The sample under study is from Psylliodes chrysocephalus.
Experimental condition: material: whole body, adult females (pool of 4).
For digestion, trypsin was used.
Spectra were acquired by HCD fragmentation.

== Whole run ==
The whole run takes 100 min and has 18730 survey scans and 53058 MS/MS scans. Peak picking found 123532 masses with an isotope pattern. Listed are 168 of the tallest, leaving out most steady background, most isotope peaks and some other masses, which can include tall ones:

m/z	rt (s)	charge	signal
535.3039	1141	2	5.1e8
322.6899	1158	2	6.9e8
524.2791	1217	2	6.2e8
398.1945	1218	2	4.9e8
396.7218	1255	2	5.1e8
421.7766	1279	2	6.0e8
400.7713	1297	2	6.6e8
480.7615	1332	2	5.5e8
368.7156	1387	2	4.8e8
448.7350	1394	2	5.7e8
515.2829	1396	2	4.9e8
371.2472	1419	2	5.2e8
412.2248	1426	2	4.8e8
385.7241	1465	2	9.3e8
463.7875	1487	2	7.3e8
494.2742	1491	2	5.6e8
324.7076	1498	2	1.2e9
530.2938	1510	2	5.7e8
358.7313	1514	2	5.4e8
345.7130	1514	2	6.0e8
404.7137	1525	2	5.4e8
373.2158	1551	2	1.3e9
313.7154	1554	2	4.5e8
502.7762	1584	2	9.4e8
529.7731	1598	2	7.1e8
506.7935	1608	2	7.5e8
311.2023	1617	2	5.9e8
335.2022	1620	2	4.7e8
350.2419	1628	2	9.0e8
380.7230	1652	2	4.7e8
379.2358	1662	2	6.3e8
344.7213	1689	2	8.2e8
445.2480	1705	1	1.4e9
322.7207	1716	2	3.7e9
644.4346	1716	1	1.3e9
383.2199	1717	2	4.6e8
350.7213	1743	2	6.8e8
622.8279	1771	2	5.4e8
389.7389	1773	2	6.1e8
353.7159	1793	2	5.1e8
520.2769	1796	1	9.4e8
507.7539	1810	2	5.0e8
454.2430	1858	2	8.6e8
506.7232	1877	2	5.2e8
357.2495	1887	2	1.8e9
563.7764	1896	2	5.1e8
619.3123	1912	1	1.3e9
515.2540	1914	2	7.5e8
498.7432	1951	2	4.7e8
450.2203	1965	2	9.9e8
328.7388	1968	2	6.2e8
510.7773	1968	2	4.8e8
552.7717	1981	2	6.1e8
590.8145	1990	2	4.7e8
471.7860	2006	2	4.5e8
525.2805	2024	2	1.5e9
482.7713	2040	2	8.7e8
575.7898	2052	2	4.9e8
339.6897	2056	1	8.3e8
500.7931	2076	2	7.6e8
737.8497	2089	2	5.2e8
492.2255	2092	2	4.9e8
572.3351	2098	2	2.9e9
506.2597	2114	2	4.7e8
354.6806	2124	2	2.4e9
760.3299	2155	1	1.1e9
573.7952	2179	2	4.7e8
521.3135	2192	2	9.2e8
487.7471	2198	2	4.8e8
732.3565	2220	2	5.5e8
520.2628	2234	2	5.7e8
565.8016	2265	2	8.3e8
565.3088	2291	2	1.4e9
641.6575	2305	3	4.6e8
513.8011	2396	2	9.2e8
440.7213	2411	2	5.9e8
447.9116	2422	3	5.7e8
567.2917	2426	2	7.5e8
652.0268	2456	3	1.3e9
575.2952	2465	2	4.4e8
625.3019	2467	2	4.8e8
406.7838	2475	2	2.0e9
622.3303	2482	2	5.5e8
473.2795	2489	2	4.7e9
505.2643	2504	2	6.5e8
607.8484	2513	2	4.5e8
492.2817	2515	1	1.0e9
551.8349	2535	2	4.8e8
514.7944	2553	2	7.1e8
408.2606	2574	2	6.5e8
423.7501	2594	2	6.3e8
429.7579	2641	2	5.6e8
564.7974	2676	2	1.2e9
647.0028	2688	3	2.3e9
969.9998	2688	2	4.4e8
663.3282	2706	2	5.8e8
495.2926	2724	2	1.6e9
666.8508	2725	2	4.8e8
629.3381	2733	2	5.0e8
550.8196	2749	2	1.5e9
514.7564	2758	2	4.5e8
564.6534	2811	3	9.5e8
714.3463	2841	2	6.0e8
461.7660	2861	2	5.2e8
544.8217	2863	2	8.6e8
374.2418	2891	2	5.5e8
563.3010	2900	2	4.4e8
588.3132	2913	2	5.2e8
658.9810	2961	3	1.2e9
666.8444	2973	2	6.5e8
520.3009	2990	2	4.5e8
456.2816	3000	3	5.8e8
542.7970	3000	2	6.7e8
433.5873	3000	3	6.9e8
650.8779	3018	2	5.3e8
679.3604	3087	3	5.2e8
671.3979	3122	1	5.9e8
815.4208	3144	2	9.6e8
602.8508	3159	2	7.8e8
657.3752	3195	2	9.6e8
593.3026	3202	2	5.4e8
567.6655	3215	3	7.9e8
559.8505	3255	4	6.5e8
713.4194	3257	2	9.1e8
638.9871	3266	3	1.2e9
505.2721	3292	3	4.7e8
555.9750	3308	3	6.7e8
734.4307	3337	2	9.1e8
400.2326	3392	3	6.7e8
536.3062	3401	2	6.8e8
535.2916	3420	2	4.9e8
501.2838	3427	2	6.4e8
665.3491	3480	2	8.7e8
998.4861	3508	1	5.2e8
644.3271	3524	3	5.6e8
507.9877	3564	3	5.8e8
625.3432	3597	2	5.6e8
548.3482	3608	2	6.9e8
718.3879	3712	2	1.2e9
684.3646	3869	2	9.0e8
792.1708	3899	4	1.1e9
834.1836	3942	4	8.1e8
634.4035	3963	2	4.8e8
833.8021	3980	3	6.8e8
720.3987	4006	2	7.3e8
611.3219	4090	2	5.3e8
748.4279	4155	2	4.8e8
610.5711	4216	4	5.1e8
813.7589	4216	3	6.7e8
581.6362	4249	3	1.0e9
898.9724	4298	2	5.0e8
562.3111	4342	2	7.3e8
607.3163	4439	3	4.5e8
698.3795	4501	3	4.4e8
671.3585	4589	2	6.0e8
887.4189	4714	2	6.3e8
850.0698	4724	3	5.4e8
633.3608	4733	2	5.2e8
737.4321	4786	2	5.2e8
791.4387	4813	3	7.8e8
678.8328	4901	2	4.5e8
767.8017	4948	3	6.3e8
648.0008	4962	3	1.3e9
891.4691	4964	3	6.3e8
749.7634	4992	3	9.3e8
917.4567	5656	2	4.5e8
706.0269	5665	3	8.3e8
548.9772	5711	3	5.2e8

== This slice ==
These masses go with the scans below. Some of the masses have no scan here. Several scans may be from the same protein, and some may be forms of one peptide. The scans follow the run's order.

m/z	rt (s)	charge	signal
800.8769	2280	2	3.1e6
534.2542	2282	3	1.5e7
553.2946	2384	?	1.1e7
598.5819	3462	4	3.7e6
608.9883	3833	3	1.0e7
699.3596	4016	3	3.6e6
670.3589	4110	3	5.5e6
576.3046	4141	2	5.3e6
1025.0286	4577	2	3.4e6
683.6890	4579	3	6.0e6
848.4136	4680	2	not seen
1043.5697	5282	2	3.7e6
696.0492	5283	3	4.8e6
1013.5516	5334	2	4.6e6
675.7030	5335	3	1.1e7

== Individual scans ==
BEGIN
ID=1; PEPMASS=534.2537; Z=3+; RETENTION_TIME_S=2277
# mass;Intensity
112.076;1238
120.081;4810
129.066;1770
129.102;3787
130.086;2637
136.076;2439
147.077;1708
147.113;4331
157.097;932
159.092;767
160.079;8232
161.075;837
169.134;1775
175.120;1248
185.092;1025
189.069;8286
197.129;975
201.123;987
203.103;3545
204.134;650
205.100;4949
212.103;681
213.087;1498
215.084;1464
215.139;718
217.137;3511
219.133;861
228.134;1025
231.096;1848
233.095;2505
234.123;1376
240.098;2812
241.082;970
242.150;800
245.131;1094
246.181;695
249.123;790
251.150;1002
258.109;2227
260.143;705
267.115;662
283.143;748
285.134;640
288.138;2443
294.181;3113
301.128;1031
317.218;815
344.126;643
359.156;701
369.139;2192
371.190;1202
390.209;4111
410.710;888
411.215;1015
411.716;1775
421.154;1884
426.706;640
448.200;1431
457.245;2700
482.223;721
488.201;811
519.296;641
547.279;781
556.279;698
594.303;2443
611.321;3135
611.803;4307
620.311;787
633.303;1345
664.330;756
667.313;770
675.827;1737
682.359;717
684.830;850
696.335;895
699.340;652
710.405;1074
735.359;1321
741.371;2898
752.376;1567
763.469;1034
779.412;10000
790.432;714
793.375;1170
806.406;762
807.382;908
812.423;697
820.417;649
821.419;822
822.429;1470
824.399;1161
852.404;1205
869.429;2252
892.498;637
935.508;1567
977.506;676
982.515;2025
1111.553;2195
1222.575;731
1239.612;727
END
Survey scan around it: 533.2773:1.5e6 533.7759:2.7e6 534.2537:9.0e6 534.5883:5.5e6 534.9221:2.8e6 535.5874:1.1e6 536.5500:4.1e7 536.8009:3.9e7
Assignment: MTEQELQFHYFK
Conf.: 99%
Fragment assignments: 120.081 (imm. F) | 129.102 (y1-H2O) | 130.086 (y1-NH3) | 136.076 (imm. Y) | 147.113 (y1) | 205.100 (a2) | 215.084 (b2-H2O) | 233.095 (b2) | 294.181 (y2) | 344.126 (b3-H2O) | 359.156 (int. TEQ) | 371.190 (y5++) | 426.706 (y6-NH3++) | 448.200 (int. FHY) | 457.245 (y3) | 488.201 (int. TEQE) | 547.279 (y8-H2O++) | 556.279 (y8++) | 594.303 (y4) | 611.803 (y9-NH3++) | 620.311 (y9++) | 675.827 (y10-H2O++) | 684.830 (y10++) | 735.359 (y11++) | 741.371 (y5) | 852.404 (y6-NH3) | 869.429 (y6) | 982.515 (y7) | 1111.553 (y8) | 1239.612 (y9)
Probably co-isolated: MGVPYC(cam)IVK (2+, m/z 533.78): 189.069 (b2) | 246.181 (y2) | 288.138 (b3) | 519.296 (y4) | 682.359 (y5) | 779.412 (y6)

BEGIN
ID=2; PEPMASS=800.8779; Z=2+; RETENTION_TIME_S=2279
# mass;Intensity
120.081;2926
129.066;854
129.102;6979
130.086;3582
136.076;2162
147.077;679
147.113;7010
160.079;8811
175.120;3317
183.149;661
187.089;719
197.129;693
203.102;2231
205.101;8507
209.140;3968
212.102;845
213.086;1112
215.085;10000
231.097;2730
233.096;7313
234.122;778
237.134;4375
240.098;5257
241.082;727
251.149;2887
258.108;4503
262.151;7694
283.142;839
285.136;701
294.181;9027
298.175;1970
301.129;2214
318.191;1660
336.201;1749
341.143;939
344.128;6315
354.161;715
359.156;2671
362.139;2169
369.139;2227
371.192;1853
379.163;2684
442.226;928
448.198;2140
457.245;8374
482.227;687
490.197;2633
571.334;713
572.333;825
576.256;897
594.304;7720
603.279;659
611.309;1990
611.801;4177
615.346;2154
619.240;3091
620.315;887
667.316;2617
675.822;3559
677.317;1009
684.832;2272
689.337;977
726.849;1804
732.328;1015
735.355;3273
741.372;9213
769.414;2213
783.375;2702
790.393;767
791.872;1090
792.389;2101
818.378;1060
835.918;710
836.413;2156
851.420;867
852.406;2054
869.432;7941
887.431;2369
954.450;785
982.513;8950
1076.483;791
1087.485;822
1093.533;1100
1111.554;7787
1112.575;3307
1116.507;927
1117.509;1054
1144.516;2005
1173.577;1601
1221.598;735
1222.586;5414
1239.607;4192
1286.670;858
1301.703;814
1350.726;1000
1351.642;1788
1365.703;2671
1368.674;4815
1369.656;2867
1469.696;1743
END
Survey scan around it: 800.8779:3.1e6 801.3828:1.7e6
The same neutral mass as scan 1, at another charge and at about the same time. Recurring here: scan 1's y5, y6, y7, y8, y9, y9++, y10++ and y11++.
Assignment: MTEQELQFHYFK
Conf.: 99%
Fragment assignments: 120.081 (imm. F) | 129.102 (y1-H2O) | 130.086 (y1-NH3) | 136.076 (imm. Y) | 147.113 (y1) | 203.102 (int. TE-CO) | 205.101 (a2) | 213.086 (int. TE-H2O) | 215.085 (b2-H2O) | 231.097 (int. TE) | 233.096 (b2) | 240.098 (int. EQ-H2O) | 258.108 (int. EQ) | 285.136 (int. FH) | 294.181 (y2) | 301.129 (int. HY) | 341.143 (int. TEQ-H2O) | 344.128 (b3-H2O) | 359.156 (int. TEQ) | 362.139 (b3) | 371.192 (int. QEL) | 448.198 (int. FHY) | 457.245 (y3) | 490.197 (b4) | 576.256 (int. QFHY) | 594.304 (y4) | 611.309 (y9-H2O++) | 611.801 (y9-NH3++) | 619.240 (b5) | 620.315 (y9++) | 675.822 (y10-H2O++) | 684.832 (y10++) | 726.849 (y11-NH3++) | 732.328 (b6) | 735.355 (y11++) | 741.372 (y5) | 791.872 (parent-H2O++) | 852.406 (y6-NH3) | 869.432 (y6) | 982.513 (y7) | 1093.533 (y8-H2O) | 1111.554 (y8) | 1116.507 (a9) | 1117.509 (a9 13C) | 1144.516 (b9) | 1221.598 (y9-H2O) | 1222.586 (y9-NH3) | 1239.607 (y9) | 1351.642 (y10-NH3) | 1368.674 (y10) | 1469.696 (y11)

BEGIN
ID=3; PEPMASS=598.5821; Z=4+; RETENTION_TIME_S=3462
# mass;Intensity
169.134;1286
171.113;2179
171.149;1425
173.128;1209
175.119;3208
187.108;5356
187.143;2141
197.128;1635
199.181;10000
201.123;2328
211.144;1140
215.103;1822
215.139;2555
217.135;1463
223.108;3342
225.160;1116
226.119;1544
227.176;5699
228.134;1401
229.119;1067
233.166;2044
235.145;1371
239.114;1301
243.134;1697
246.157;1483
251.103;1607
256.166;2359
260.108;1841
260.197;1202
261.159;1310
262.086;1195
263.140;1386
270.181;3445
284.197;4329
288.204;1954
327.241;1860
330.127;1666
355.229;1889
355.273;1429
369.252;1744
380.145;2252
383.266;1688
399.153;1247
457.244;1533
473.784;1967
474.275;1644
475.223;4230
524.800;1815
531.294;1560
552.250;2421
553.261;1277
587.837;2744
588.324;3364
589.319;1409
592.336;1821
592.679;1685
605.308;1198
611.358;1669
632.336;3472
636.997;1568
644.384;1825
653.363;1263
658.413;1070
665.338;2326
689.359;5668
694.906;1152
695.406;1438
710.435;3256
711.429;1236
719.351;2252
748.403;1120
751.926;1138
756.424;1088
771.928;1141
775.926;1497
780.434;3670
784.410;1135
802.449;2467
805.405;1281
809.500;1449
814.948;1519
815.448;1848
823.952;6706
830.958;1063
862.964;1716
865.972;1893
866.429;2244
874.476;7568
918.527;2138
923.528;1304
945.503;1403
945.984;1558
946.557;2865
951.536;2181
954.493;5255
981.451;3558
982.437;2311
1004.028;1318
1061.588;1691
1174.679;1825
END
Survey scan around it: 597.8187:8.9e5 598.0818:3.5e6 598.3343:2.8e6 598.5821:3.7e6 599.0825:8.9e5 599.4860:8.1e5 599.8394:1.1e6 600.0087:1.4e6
Assignment: ILGVVC(cam)TSGNTILDHVVTHVVR at M+2
Conf.: 99%
Fragment assignments: 175.119 (y1) | 199.181 (a2) | 227.176 (b2) | 256.166 (int. GVV) | 270.181 (int. LGV) | 284.197 (b3) | 355.273 (a4) | 369.252 (int. LGVV) | 383.266 (b4) | 473.784 (y8++) | 531.294 (y9++) | 587.837 (y10++) | 611.358 (y5) | 644.384 (y11++) | 694.906 (y12++) | 695.406 (y12++ 13C) | 710.435 (y6) | 751.926 (y13++) | 771.928 (y14-NH3++) | 780.434 (y14++) | 809.500 (y7) | 814.948 (y15-H2O++) | 815.448 (y15-NH3++) | 823.952 (y15++) | 865.972 (y16-NH3++) | 874.476 (y16++) | 945.984 (y17-NH3++) | 946.557 (y8) | 954.493 (y17++) | 1004.028 (y18++) | 1061.588 (y9) | 1174.679 (y10)

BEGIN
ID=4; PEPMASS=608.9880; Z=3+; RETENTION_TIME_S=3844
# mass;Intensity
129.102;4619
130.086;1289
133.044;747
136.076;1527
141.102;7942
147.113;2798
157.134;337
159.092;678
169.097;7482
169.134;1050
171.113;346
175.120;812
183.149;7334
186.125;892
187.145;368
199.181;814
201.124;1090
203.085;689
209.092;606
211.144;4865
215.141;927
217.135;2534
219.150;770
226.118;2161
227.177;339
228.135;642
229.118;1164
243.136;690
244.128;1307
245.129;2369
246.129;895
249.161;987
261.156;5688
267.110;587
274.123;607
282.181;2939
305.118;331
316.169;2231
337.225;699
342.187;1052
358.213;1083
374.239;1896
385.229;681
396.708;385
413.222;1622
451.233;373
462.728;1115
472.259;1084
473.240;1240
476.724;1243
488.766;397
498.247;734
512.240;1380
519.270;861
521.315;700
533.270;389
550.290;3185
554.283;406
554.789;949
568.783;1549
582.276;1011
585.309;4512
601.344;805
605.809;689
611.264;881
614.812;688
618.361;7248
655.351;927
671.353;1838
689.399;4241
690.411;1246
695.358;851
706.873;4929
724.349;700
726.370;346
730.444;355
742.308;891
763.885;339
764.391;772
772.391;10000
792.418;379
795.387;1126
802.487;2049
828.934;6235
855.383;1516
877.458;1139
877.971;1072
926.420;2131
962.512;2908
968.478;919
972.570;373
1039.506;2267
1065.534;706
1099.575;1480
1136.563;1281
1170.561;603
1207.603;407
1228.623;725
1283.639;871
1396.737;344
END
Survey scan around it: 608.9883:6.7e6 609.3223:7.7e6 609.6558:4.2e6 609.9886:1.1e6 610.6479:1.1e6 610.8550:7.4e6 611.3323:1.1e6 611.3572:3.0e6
Assignment: APLMALEHC(cam)IAPFLNK
Conf.: 99%
Fragment assignments: 129.102 (y1-H2O) | 130.086 (y1-NH3) | 133.044 (imm. C(cam)) | 141.102 (a2) | 147.113 (y1) | 169.097 (b2) | 183.149 (int. PL-CO) | 203.085 (int. MA) | 211.144 (int. PL) | 215.141 (int. LE-CO) | 217.135 (int. PF-CO) | 228.135 (int. LN) | 243.136 (int. LE) | 244.128 (y2-NH3) | 245.129 (int. PF) | 246.129 (int. C(cam)I-CO) | 261.156 (y2) | 267.110 (int. EH) | 274.123 (int. C(cam)I) | 282.181 (b3) | 316.169 (int. LMA) | 342.187 (int. PLM) | 358.213 (int. PFL) | 374.239 (y3) | 385.229 (a4) | 413.222 (b4) | 451.233 (int. ALEH) | 472.259 (int. PFLN) | 512.240 (b9++) | 521.315 (y4) | 550.290 (y9++) | 568.783 (b10++) | 585.309 (y15+++) | 605.809 (y10-H2O++) | 614.812 (y10++) | 618.361 (y5) | 655.351 (int. PLMALE) | 671.353 (y11++) | 689.399 (y6) | 706.873 (y12++) | 726.370 (b13++) | 763.885 (y13-NH3++) | 772.391 (y13++) | 802.487 (y7) | 828.934 (y14++) | 877.458 (y15++) | 962.512 (y8) | 1099.575 (y9) | 1136.563 (b10) | 1207.603 (b11) | 1228.623 (y10)

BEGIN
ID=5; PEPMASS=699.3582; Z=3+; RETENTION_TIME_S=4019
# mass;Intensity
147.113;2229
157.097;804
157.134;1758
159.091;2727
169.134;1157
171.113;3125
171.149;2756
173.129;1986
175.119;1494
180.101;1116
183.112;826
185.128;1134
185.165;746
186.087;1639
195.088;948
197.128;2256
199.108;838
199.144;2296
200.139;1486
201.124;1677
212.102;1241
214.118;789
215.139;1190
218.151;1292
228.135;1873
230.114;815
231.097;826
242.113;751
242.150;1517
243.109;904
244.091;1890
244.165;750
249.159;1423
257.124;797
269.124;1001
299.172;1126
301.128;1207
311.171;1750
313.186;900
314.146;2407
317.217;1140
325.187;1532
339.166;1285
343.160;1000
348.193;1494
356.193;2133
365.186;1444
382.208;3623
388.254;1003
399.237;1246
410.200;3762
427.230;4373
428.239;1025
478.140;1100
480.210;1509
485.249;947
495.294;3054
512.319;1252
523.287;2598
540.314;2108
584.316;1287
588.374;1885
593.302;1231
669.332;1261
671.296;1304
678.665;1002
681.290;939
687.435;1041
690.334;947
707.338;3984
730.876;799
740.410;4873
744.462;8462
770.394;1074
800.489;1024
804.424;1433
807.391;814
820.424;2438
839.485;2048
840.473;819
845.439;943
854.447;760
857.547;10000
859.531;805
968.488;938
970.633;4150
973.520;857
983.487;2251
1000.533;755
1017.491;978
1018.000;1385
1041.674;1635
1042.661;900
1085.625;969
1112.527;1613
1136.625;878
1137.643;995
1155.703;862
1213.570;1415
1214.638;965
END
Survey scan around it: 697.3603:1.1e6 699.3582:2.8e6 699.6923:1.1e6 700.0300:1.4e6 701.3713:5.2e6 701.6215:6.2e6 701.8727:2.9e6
Assignment: VVVNETQLTEYINIDSMK
Conf.: 99%
Fragment assignments: 147.113 (y1) | 171.149 (a2) | 199.144 (b2) | 365.186 (y3) | 480.210 (y4) | 523.287 (b5-H2O) | 593.302 (y5) | 707.338 (y6) | 770.394 (b7) | 820.424 (y7) | 983.487 (y8) | 1112.527 (y9) | 1213.570 (y10)

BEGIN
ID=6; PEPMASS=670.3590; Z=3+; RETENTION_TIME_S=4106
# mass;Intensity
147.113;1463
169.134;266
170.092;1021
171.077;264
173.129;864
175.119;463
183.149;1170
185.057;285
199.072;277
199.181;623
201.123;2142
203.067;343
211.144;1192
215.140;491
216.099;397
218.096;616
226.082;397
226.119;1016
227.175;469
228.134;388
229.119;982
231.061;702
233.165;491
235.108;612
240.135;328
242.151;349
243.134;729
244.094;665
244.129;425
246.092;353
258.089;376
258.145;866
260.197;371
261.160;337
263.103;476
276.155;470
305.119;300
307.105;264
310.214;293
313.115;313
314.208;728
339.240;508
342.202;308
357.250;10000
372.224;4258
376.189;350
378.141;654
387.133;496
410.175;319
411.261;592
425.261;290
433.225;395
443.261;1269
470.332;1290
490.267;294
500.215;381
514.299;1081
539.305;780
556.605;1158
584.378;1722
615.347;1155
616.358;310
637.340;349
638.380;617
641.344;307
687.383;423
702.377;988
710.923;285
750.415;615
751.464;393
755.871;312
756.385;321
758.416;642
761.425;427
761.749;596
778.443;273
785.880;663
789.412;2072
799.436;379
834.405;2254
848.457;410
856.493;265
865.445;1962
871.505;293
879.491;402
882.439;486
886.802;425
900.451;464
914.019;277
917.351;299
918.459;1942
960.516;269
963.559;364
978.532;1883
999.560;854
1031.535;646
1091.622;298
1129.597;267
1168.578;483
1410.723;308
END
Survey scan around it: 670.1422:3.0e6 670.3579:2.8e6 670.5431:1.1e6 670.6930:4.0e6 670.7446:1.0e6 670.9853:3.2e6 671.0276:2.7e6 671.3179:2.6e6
Assignment: VKDFFLDIIESSTAAPQK
Conf.: 99%
Fragment assignments: 147.113 (y1) | 211.144 (b2-NH3) | 226.119 (int. TAA-H2O) | 240.135 (int. AAP) | 244.129 (int. TAA) | 258.145 (y2-NH3) | 342.202 (int. LDI) | 372.224 (y3) | 376.189 (int. FLD) | 410.175 (int. DFF) | 433.225 (b7++) | 443.261 (y4) | 490.267 (b4) | 514.299 (y5) | 615.347 (y6) | 637.340 (b5) | 702.377 (y7) | 750.415 (b6) | 789.412 (y8) | 865.445 (b7) | 882.439 (y16-H2O++) | 900.451 (y9-H2O) | 918.459 (y9) | 960.516 (b8-H2O) | 978.532 (b8) | 1031.535 (y10) | 1091.622 (b9)

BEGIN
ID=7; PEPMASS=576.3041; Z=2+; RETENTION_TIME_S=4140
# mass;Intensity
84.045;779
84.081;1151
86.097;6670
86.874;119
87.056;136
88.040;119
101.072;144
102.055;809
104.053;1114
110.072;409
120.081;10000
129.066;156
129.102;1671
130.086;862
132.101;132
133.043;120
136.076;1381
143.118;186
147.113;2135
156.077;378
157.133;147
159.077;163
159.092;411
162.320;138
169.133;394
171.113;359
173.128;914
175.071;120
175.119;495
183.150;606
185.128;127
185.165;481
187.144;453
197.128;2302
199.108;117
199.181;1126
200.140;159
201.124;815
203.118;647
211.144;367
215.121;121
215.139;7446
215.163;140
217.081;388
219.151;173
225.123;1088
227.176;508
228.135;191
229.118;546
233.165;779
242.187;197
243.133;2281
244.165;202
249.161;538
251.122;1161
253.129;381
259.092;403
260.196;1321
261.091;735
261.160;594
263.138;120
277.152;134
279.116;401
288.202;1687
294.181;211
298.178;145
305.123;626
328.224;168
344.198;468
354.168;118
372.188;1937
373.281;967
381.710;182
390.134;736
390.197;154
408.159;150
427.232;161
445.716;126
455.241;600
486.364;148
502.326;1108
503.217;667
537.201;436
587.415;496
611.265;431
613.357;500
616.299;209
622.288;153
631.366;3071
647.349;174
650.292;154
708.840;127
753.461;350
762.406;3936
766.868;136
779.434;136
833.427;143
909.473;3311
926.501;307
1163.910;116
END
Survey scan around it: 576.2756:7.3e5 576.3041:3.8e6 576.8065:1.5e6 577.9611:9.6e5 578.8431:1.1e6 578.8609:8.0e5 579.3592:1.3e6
Assignment: ELFMEELLK
Conf.: 99%
Fragment assignments: 84.045 (imm. E-H2O) | 84.081 (imm. K-NH3) | 86.097 (imm. L/I) | 102.055 (a1) | 104.053 (imm. M) | 120.081 (imm. F) | 129.102 (y1-H2O) | 130.086 (y1-NH3) | 147.113 (y1) | 199.181 (int. LL-CO) | 215.139 (a2) | 225.123 (b2-H2O) | 227.176 (int. LL) | 233.165 (int. LF-CO) | 242.187 (y2-H2O) | 243.133 (b2) | 251.122 (int. FM-CO) | 259.092 (int. EE) | 260.196 (y2) | 261.091 (int. ME) | 261.160 (int. LF) | 279.116 (int. FM) | 372.188 (b3-H2O) | 373.281 (y3) | 381.710 (y6++) | 390.134 (int. MEE) | 408.159 (int. FME) | 455.241 (y7++) | 502.326 (y4) | 503.217 (int. MEEL) | 537.201 (int. FMEE) | 613.357 (y5-H2O) | 622.288 (a5) | 631.366 (y5) | 650.292 (b5) | 762.406 (y6) | 909.473 (y7)

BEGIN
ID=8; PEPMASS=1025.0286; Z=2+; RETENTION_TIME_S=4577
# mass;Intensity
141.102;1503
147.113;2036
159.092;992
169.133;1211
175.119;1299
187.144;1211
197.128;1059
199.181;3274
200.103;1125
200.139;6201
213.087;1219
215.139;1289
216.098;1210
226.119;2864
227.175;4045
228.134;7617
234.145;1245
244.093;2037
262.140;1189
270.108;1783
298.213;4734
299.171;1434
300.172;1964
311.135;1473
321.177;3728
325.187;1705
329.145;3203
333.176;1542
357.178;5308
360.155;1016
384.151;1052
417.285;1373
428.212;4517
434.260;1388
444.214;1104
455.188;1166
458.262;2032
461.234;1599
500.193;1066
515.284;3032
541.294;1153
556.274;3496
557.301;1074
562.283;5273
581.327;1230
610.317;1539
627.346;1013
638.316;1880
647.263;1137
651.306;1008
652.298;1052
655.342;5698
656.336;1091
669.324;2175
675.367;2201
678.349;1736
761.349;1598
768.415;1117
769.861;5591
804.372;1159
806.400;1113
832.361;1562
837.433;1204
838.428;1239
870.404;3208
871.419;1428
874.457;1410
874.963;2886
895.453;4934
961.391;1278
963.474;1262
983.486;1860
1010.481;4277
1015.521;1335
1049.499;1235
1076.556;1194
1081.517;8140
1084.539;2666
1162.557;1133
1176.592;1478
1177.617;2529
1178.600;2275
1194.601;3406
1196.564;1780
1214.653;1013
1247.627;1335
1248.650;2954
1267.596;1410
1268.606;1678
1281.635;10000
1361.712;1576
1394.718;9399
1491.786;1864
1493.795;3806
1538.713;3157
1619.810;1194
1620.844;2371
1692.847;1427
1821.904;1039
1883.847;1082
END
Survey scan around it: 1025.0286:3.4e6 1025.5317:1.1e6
Assignment: NIEAQVISIADGYITQGEK
Conf.: 99%
Fragment assignments: 147.113 (y1) | 187.144 (int. IT-CO) | 197.128 (int. IT-H2O) | 200.103 (int. AQ) | 200.139 (a2) | 215.139 (int. IT) | 228.134 (b2) | 244.093 (int. ADG) | 299.171 (int. AQV) | 311.135 (int. EAQ-H2O) | 329.145 (int. EAQ) | 333.176 (y3) | 357.178 (b3) | 428.212 (b4) | 444.214 (y4-NH3) | 461.234 (y4) | 556.274 (b5) | 562.283 (y5) | 627.346 (a6) | 638.316 (b6-NH3) | 655.342 (b6) | 675.367 (y6) | 838.428 (y7) | 895.453 (y8) | 1010.481 (y9) | 1081.517 (y10) | 1176.592 (y11-H2O) | 1194.601 (y11) | 1281.635 (y12) | 1394.718 (y13) | 1493.795 (y14) | 1821.904 (y17)

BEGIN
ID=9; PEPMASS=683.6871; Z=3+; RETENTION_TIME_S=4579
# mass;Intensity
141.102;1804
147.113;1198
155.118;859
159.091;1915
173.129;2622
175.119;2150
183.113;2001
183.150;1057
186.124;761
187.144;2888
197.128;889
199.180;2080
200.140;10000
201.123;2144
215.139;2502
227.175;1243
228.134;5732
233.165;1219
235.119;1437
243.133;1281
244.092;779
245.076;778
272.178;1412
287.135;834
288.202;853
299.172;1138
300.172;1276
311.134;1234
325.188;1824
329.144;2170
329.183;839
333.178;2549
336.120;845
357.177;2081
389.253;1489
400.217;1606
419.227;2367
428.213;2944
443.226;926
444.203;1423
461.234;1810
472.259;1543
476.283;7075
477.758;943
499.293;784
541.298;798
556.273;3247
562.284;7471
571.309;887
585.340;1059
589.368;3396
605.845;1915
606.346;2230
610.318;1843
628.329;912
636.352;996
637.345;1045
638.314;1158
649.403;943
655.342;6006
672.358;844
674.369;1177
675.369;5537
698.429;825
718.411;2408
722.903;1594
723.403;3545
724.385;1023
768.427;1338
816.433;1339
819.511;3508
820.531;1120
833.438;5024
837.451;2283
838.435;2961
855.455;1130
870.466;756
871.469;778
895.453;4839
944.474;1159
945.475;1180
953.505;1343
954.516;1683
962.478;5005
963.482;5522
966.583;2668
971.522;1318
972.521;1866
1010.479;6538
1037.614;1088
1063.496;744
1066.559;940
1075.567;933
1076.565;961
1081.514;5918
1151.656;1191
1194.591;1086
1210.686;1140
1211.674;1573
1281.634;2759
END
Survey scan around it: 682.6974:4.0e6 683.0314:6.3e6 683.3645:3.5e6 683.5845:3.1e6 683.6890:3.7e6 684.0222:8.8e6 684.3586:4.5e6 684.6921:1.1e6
Same neutral mass as scan 8, in a different charge state and at about the same time. Recurring here: that scan's y5, y6, y7, y8, y9, y10, y11 and y12.
Assignment: NIEAQVISIADGYITQGEK
Conf.: 99%
Fragment assignments: 147.113 (y1) | 200.140 (a2) | 228.134 (b2) | 244.092 (int. ADG) | 287.135 (int. TQG) | 299.172 (int. AQV) | 311.134 (int. EAQ-H2O) | 329.144 (int. EAQ) | 329.183 (a3) | 333.178 (y3) | 336.120 (int. DGY) | 357.177 (b3) | 400.217 (a4) | 428.213 (b4) | 443.226 (y4-H2O) | 461.234 (y4) | 556.273 (b5) | 562.284 (y5) | 638.314 (b6-NH3) | 655.342 (b6) | 675.369 (y6) | 768.427 (b7) | 837.451 (b8-H2O) | 838.435 (y7) | 855.455 (b8) | 895.453 (y8) | 1010.479 (y9) | 1081.514 (y10) | 1194.591 (y11) | 1281.634 (y12)

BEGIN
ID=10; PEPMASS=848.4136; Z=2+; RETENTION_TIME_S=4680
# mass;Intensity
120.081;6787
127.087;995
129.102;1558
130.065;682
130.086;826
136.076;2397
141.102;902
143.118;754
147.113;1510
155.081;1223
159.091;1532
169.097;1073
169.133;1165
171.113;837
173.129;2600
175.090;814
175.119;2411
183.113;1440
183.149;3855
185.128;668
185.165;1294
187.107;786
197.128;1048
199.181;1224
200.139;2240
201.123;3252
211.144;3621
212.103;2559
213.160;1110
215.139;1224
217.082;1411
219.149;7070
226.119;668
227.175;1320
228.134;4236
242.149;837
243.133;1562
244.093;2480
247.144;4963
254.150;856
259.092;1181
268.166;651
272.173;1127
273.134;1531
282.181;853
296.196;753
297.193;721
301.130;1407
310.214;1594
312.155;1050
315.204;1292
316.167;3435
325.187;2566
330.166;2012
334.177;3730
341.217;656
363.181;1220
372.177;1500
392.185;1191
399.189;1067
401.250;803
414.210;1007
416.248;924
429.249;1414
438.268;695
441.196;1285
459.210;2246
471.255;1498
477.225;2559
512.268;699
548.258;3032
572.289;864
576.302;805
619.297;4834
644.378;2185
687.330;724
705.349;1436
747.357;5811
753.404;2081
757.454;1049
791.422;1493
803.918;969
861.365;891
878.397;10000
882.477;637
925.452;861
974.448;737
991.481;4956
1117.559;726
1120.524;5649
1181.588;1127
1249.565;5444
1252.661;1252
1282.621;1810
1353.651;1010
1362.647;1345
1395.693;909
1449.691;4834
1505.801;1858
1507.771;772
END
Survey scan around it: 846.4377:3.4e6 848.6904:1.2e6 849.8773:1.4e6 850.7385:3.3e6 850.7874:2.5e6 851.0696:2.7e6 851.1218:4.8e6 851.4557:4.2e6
Assignment: FVSLEEIMQAANGMR
Conf.: 99%
Fragment assignments: 120.081 (imm. F) | 169.097 (int. VS-H2O) | 173.129 (int. SL-CO) | 175.119 (y1) | 183.113 (int. SL-H2O) | 187.107 (int. VS) | 201.123 (int. SL) | 215.139 (int. LE-CO) | 219.149 (a2) | 243.133 (int. LE) | 247.144 (b2) | 259.092 (int. EE) | 312.155 (int. SLE-H2O) | 316.167 (b3-H2O) | 330.166 (int. SLE) | 334.177 (b3) | 363.181 (y3) | 372.177 (int. LEE) | 429.249 (b4-H2O) | 459.210 (y4-H2O) | 477.225 (y4) | 548.258 (y5) | 576.302 (b5) | 619.297 (y6) | 687.330 (b6-H2O) | 705.349 (b6) | 747.357 (y7) | 861.365 (y8-NH3) | 878.397 (y8) | 974.448 (y9-NH3) | 991.481 (y9) | 1120.524 (y10) | 1249.565 (y11) | 1362.647 (y12) | 1449.691 (y13)

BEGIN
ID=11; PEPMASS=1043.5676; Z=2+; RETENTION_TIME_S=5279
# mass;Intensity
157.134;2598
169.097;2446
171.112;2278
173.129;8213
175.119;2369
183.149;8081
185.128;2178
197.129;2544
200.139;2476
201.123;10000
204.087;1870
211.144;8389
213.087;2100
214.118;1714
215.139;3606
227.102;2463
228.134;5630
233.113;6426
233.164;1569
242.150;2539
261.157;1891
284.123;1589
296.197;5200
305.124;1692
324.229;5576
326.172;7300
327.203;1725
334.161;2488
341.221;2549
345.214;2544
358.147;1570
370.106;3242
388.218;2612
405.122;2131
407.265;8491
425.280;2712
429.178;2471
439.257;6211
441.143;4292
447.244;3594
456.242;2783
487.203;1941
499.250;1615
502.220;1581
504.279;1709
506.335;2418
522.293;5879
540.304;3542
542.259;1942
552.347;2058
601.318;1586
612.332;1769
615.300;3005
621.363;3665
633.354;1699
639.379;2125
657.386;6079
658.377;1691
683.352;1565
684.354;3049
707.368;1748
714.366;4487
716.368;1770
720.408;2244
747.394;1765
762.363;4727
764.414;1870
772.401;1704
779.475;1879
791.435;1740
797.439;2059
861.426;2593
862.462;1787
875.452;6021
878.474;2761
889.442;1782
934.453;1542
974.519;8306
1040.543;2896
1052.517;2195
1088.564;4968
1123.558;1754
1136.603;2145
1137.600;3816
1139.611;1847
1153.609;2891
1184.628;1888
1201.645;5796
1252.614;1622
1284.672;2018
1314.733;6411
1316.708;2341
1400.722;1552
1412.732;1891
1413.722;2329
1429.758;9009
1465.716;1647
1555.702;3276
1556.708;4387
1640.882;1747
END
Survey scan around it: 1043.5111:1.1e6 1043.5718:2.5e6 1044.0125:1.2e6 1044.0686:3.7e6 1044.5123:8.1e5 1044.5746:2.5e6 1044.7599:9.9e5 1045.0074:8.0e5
Assignment: IFKDEELVNLIDPILTVD
Conf.: 99%
Fragment assignments: 233.113 (y2) | 233.164 (a2) | 261.157 (b2) | 324.229 (int. PIL) | 326.172 (int. IDP) | 327.203 (int. LVN) | 334.161 (y3) | 341.221 (int. NLI) | 439.257 (int. LIDP) | 447.244 (y4) | 456.242 (int. ELVN) | 487.203 (int. DEEL) | 504.279 (b4) | 639.379 (y6-H2O) | 657.386 (y6) | 762.363 (b6) | 772.401 (y7) | 875.452 (b7) | 974.519 (b8) | 1088.564 (b9) | 1184.628 (b10-NH3) | 1201.645 (b10) | 1314.733 (b11) | 1412.732 (b12-NH3) | 1429.758 (b12)

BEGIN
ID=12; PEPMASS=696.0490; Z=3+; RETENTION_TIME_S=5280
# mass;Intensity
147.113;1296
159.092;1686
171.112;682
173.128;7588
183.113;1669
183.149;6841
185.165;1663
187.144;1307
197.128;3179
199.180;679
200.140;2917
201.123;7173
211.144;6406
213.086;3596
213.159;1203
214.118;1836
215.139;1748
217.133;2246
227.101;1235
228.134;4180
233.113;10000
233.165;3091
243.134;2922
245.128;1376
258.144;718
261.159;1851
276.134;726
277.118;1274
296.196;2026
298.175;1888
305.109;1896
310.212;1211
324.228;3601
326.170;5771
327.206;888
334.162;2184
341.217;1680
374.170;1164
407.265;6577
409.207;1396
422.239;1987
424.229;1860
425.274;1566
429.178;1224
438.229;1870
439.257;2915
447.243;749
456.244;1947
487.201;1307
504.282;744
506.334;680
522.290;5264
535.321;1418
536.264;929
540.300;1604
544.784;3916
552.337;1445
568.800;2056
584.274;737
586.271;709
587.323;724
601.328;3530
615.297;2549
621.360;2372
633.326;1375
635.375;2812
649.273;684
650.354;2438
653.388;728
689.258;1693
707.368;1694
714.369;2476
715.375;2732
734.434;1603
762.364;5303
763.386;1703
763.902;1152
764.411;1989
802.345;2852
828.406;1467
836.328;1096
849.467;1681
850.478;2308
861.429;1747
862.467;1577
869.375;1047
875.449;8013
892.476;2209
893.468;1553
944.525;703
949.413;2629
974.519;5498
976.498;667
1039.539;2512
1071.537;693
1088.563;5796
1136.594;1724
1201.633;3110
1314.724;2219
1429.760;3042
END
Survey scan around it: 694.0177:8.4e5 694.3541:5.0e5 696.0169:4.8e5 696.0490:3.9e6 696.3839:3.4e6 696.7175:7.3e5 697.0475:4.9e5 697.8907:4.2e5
Same neutral mass as scan 11, in a different charge state and at about the same time. Recurring here: scan 11's b8, b9, b10, b11, b12, y2, y3 and y4.
Assignment: IFKDEELVNLIDPILTVD
Conf.: 99%
Fragment assignments: 233.113 (y2) | 233.165 (a2) | 261.159 (b2) | 324.228 (int. PIL) | 326.170 (int. IDP) | 334.162 (y3) | 341.217 (int. NLI) | 425.274 (int. PILT) | 438.229 (b7++) | 439.257 (int. LIDP) | 447.243 (y4) | 456.244 (int. ELVN) | 487.201 (int. DEEL) | 504.282 (b4) | 536.264 (b9-NH3++) | 544.784 (b9++) | 601.328 (b10++) | 633.326 (b5) | 715.375 (b12++) | 762.364 (b6) | 763.902 (b13++) | 764.411 (b13++ 13C) | 875.449 (b7) | 974.519 (b8) | 1071.537 (b9-NH3) | 1088.563 (b9) | 1201.633 (b10) | 1314.724 (b11) | 1429.760 (b12)

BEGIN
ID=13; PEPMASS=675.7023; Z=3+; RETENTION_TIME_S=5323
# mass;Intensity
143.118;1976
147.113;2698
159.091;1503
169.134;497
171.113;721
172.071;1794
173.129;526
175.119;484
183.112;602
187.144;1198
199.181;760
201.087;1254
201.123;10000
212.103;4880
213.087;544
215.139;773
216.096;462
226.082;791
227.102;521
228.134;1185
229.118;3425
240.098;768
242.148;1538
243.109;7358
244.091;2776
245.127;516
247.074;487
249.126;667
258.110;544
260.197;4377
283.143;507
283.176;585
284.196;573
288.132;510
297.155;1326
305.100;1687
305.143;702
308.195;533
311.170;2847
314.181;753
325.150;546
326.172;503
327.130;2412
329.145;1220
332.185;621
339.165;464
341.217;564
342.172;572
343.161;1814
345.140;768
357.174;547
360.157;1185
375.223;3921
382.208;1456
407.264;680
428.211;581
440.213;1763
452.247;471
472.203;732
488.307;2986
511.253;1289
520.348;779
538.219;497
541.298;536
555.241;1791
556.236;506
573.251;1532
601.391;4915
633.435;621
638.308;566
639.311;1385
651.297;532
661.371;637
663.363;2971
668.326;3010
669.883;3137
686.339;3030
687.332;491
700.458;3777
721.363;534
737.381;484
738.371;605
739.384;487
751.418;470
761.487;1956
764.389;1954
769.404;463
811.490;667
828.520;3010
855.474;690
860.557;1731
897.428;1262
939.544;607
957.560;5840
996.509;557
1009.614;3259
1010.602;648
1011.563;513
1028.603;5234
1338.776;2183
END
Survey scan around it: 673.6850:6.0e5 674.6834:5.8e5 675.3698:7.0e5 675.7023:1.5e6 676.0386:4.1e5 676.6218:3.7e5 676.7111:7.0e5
Assignment: DLNETLPNVAEQVLLDLK at M+1
Conf.: 99%
Fragment assignments: 143.118 (int. VA-CO) | 147.113 (y1) | 171.113 (int. VA) | 187.144 (int. TL-CO) | 201.087 (int. AE) | 201.123 (a2) | 212.103 (int. PN) | 215.139 (int. TL) | 216.096 (int. NE-CO) | 226.082 (int. NE-H2O) | 228.134 (int. LN) | 229.118 (b2) | 240.098 (int. EQ-H2O) | 244.091 (int. NE) | 258.110 (int. EQ) | 260.197 (y2) | 311.170 (int. PNV) | 325.150 (b3-H2O) | 327.130 (int. NET-H2O) | 329.145 (int. AEQ) | 339.165 (int. LNE-H2O) | 341.217 (int. QVL) | 343.161 (b3) | 345.140 (int. NET) | 357.174 (int. LNE) | 375.223 (y3) | 382.208 (int. PNVA) | 428.211 (int. VAEQ) | 472.203 (b4) | 488.307 (y4) | 511.253 (int. PNVAE) | 555.241 (b5-H2O) | 573.251 (b5) | 601.391 (y5) | 639.311 (int. PNVAEQ) | 661.371 (y12-NH3++) | 668.326 (b6-H2O) | 669.883 (y12++) | 686.339 (b6) | 700.458 (y6) | 811.490 (y7-NH3) | 828.520 (y7) | 897.428 (b8) | 939.544 (y8-H2O) | 957.560 (y8) | 1011.563 (y9-NH3) | 1028.603 (y9)

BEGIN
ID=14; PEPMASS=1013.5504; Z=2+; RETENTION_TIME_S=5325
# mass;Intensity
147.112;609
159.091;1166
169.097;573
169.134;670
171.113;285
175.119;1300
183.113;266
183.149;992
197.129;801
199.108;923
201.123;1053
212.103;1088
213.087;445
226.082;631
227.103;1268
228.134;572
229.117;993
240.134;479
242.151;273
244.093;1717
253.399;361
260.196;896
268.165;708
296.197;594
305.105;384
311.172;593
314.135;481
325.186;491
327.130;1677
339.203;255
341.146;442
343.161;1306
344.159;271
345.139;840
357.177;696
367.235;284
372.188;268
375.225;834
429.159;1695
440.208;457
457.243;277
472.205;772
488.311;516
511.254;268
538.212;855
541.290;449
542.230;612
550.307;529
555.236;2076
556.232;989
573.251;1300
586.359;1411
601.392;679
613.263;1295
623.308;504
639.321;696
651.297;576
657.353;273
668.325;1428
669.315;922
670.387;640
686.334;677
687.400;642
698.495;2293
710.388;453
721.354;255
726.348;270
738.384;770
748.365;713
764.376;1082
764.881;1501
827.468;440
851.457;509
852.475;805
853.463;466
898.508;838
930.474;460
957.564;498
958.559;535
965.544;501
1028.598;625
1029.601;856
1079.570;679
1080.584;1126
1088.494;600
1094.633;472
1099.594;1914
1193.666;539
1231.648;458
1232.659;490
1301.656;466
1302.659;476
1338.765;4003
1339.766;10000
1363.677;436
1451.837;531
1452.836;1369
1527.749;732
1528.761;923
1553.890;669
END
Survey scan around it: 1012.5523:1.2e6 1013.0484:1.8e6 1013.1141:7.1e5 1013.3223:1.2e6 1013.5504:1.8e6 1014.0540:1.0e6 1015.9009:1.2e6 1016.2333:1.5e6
Assignment: DLNETLPNVAEQVLLDLK at M+2
Conf.: 75%
Next best: DLNETLPN(deam)VAEQVLLDLK at M+1, 25%
A deamidated peptide is hard to tell from a heavier isotope of the unmodified one.
Fragment assignments, taking the likeliest candidate: 147.112 (y1) | 201.123 (a2) | 229.117 (b2) | 260.196 (y2) | 311.172 (int. PNV) | 325.186 (int. LPN) | 327.130 (int. NET-H2O) | 343.161 (b3) | 345.139 (int. NET) | 357.177 (int. LNE) | 375.225 (y3) | 472.205 (b4) | 488.311 (y4) | 511.254 (int. PNVAE) | 555.236 (b5-H2O) | 556.232 (b5-NH3) | 573.251 (b5) | 601.392 (y5) | 668.325 (b6-H2O) | 669.315 (b6-NH3) | 686.334 (b6) | 898.508 (y16++) | 957.564 (y8) | 958.559 (y8 13C) | 1028.598 (y9) | 1029.601 (y9 13C) | 1338.765 (y12) | 1339.766 (y12 13C) | 1451.837 (y13) | 1452.836 (y13 13C)

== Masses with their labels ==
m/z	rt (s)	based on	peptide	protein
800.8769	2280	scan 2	MTEQELQFHYFK	EF-hand domain-containing protein (A0A9P0CIP6)
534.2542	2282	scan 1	MTEQELQFHYFK	EF-hand domain-containing protein (A0A9P0CIP6)
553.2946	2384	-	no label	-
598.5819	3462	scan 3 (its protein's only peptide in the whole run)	ILGVVC(cam)TSGNTILDHVVTHVVR at M+2	Inosine/uridine-preferring nucleoside hydrolase domain-containing protein (A0A9P0C8F8) (rests on one peptide)
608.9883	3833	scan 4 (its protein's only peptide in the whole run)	APLMALEHC(cam)IAPFLNK	Follistatin-like domain-containing protein (A0A9P0CU86) (rests on one peptide)
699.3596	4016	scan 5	VVVNETQLTEYINIDSMK	Ribosome-recycling factor, mitochondrial (A0A9P0G7U2)
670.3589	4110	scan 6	VKDFFLDIIESSTAAPQK	T-complex protein 11-like protein 1 (A0A9P0CZ73)
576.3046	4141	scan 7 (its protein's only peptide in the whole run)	ELFMEELLK	Inosine/uridine-preferring nucleoside hydrolase domain-containing protein (A0A9P0C8F8) (rests on one peptide)
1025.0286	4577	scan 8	NIEAQVISIADGYITQGEK	Ribosome-recycling factor, mitochondrial (A0A9P0G7U2)
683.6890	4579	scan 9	NIEAQVISIADGYITQGEK	Ribosome-recycling factor, mitochondrial (A0A9P0G7U2)
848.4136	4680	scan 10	FVSLEEIMQAANGMR	T-complex protein 11-like protein 1 (A0A9P0CZ73)
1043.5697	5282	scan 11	IFKDEELVNLIDPILTVD	EF-hand domain-containing protein (A0A9P0CIP6)
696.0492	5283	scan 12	IFKDEELVNLIDPILTVD	EF-hand domain-containing protein (A0A9P0CIP6)
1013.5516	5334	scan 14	DLNETLPNVAEQVLLDLK at M+2 (uncertain)	T-complex protein 11-like protein 1 (A0A9P0CZ73)
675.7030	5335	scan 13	DLNETLPNVAEQVLLDLK at M+1	T-complex protein 11-like protein 1 (A0A9P0CZ73)

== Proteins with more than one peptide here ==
- Scans 1, 2, 11 and 12: 2 peptides of EF-hand domain-containing protein (PSYICH_LOCUS2094, A0A9P0CIP6). These scans cover residues 151-162 and 204-221 of its 249 residues.
- Scans 3 and 7: 2 peptides of Inosine/uridine-preferring nucleoside hydrolase domain-containing protein (PSYICH_LOCUS377, A0A9P0C8F8). These scans cover residues 32-53 and 298-306 of its 309 residues.
- Scans 5, 8 and 9: 2 peptides of Ribosome-recycling factor, mitochondrial (PSYICH_LOCUS2944, A0A9P0G7U2). These scans cover residues 73-90 and 233-251 of its 264 residues.
- Scans 6, 10, 13 and 14: 3 peptides of T-complex protein 11-like protein 1 (PSYICH_LOCUS10984, A0A9P0CZ73). These scans cover residues 62-76, 379-396 and 437-454 of its 500 residues.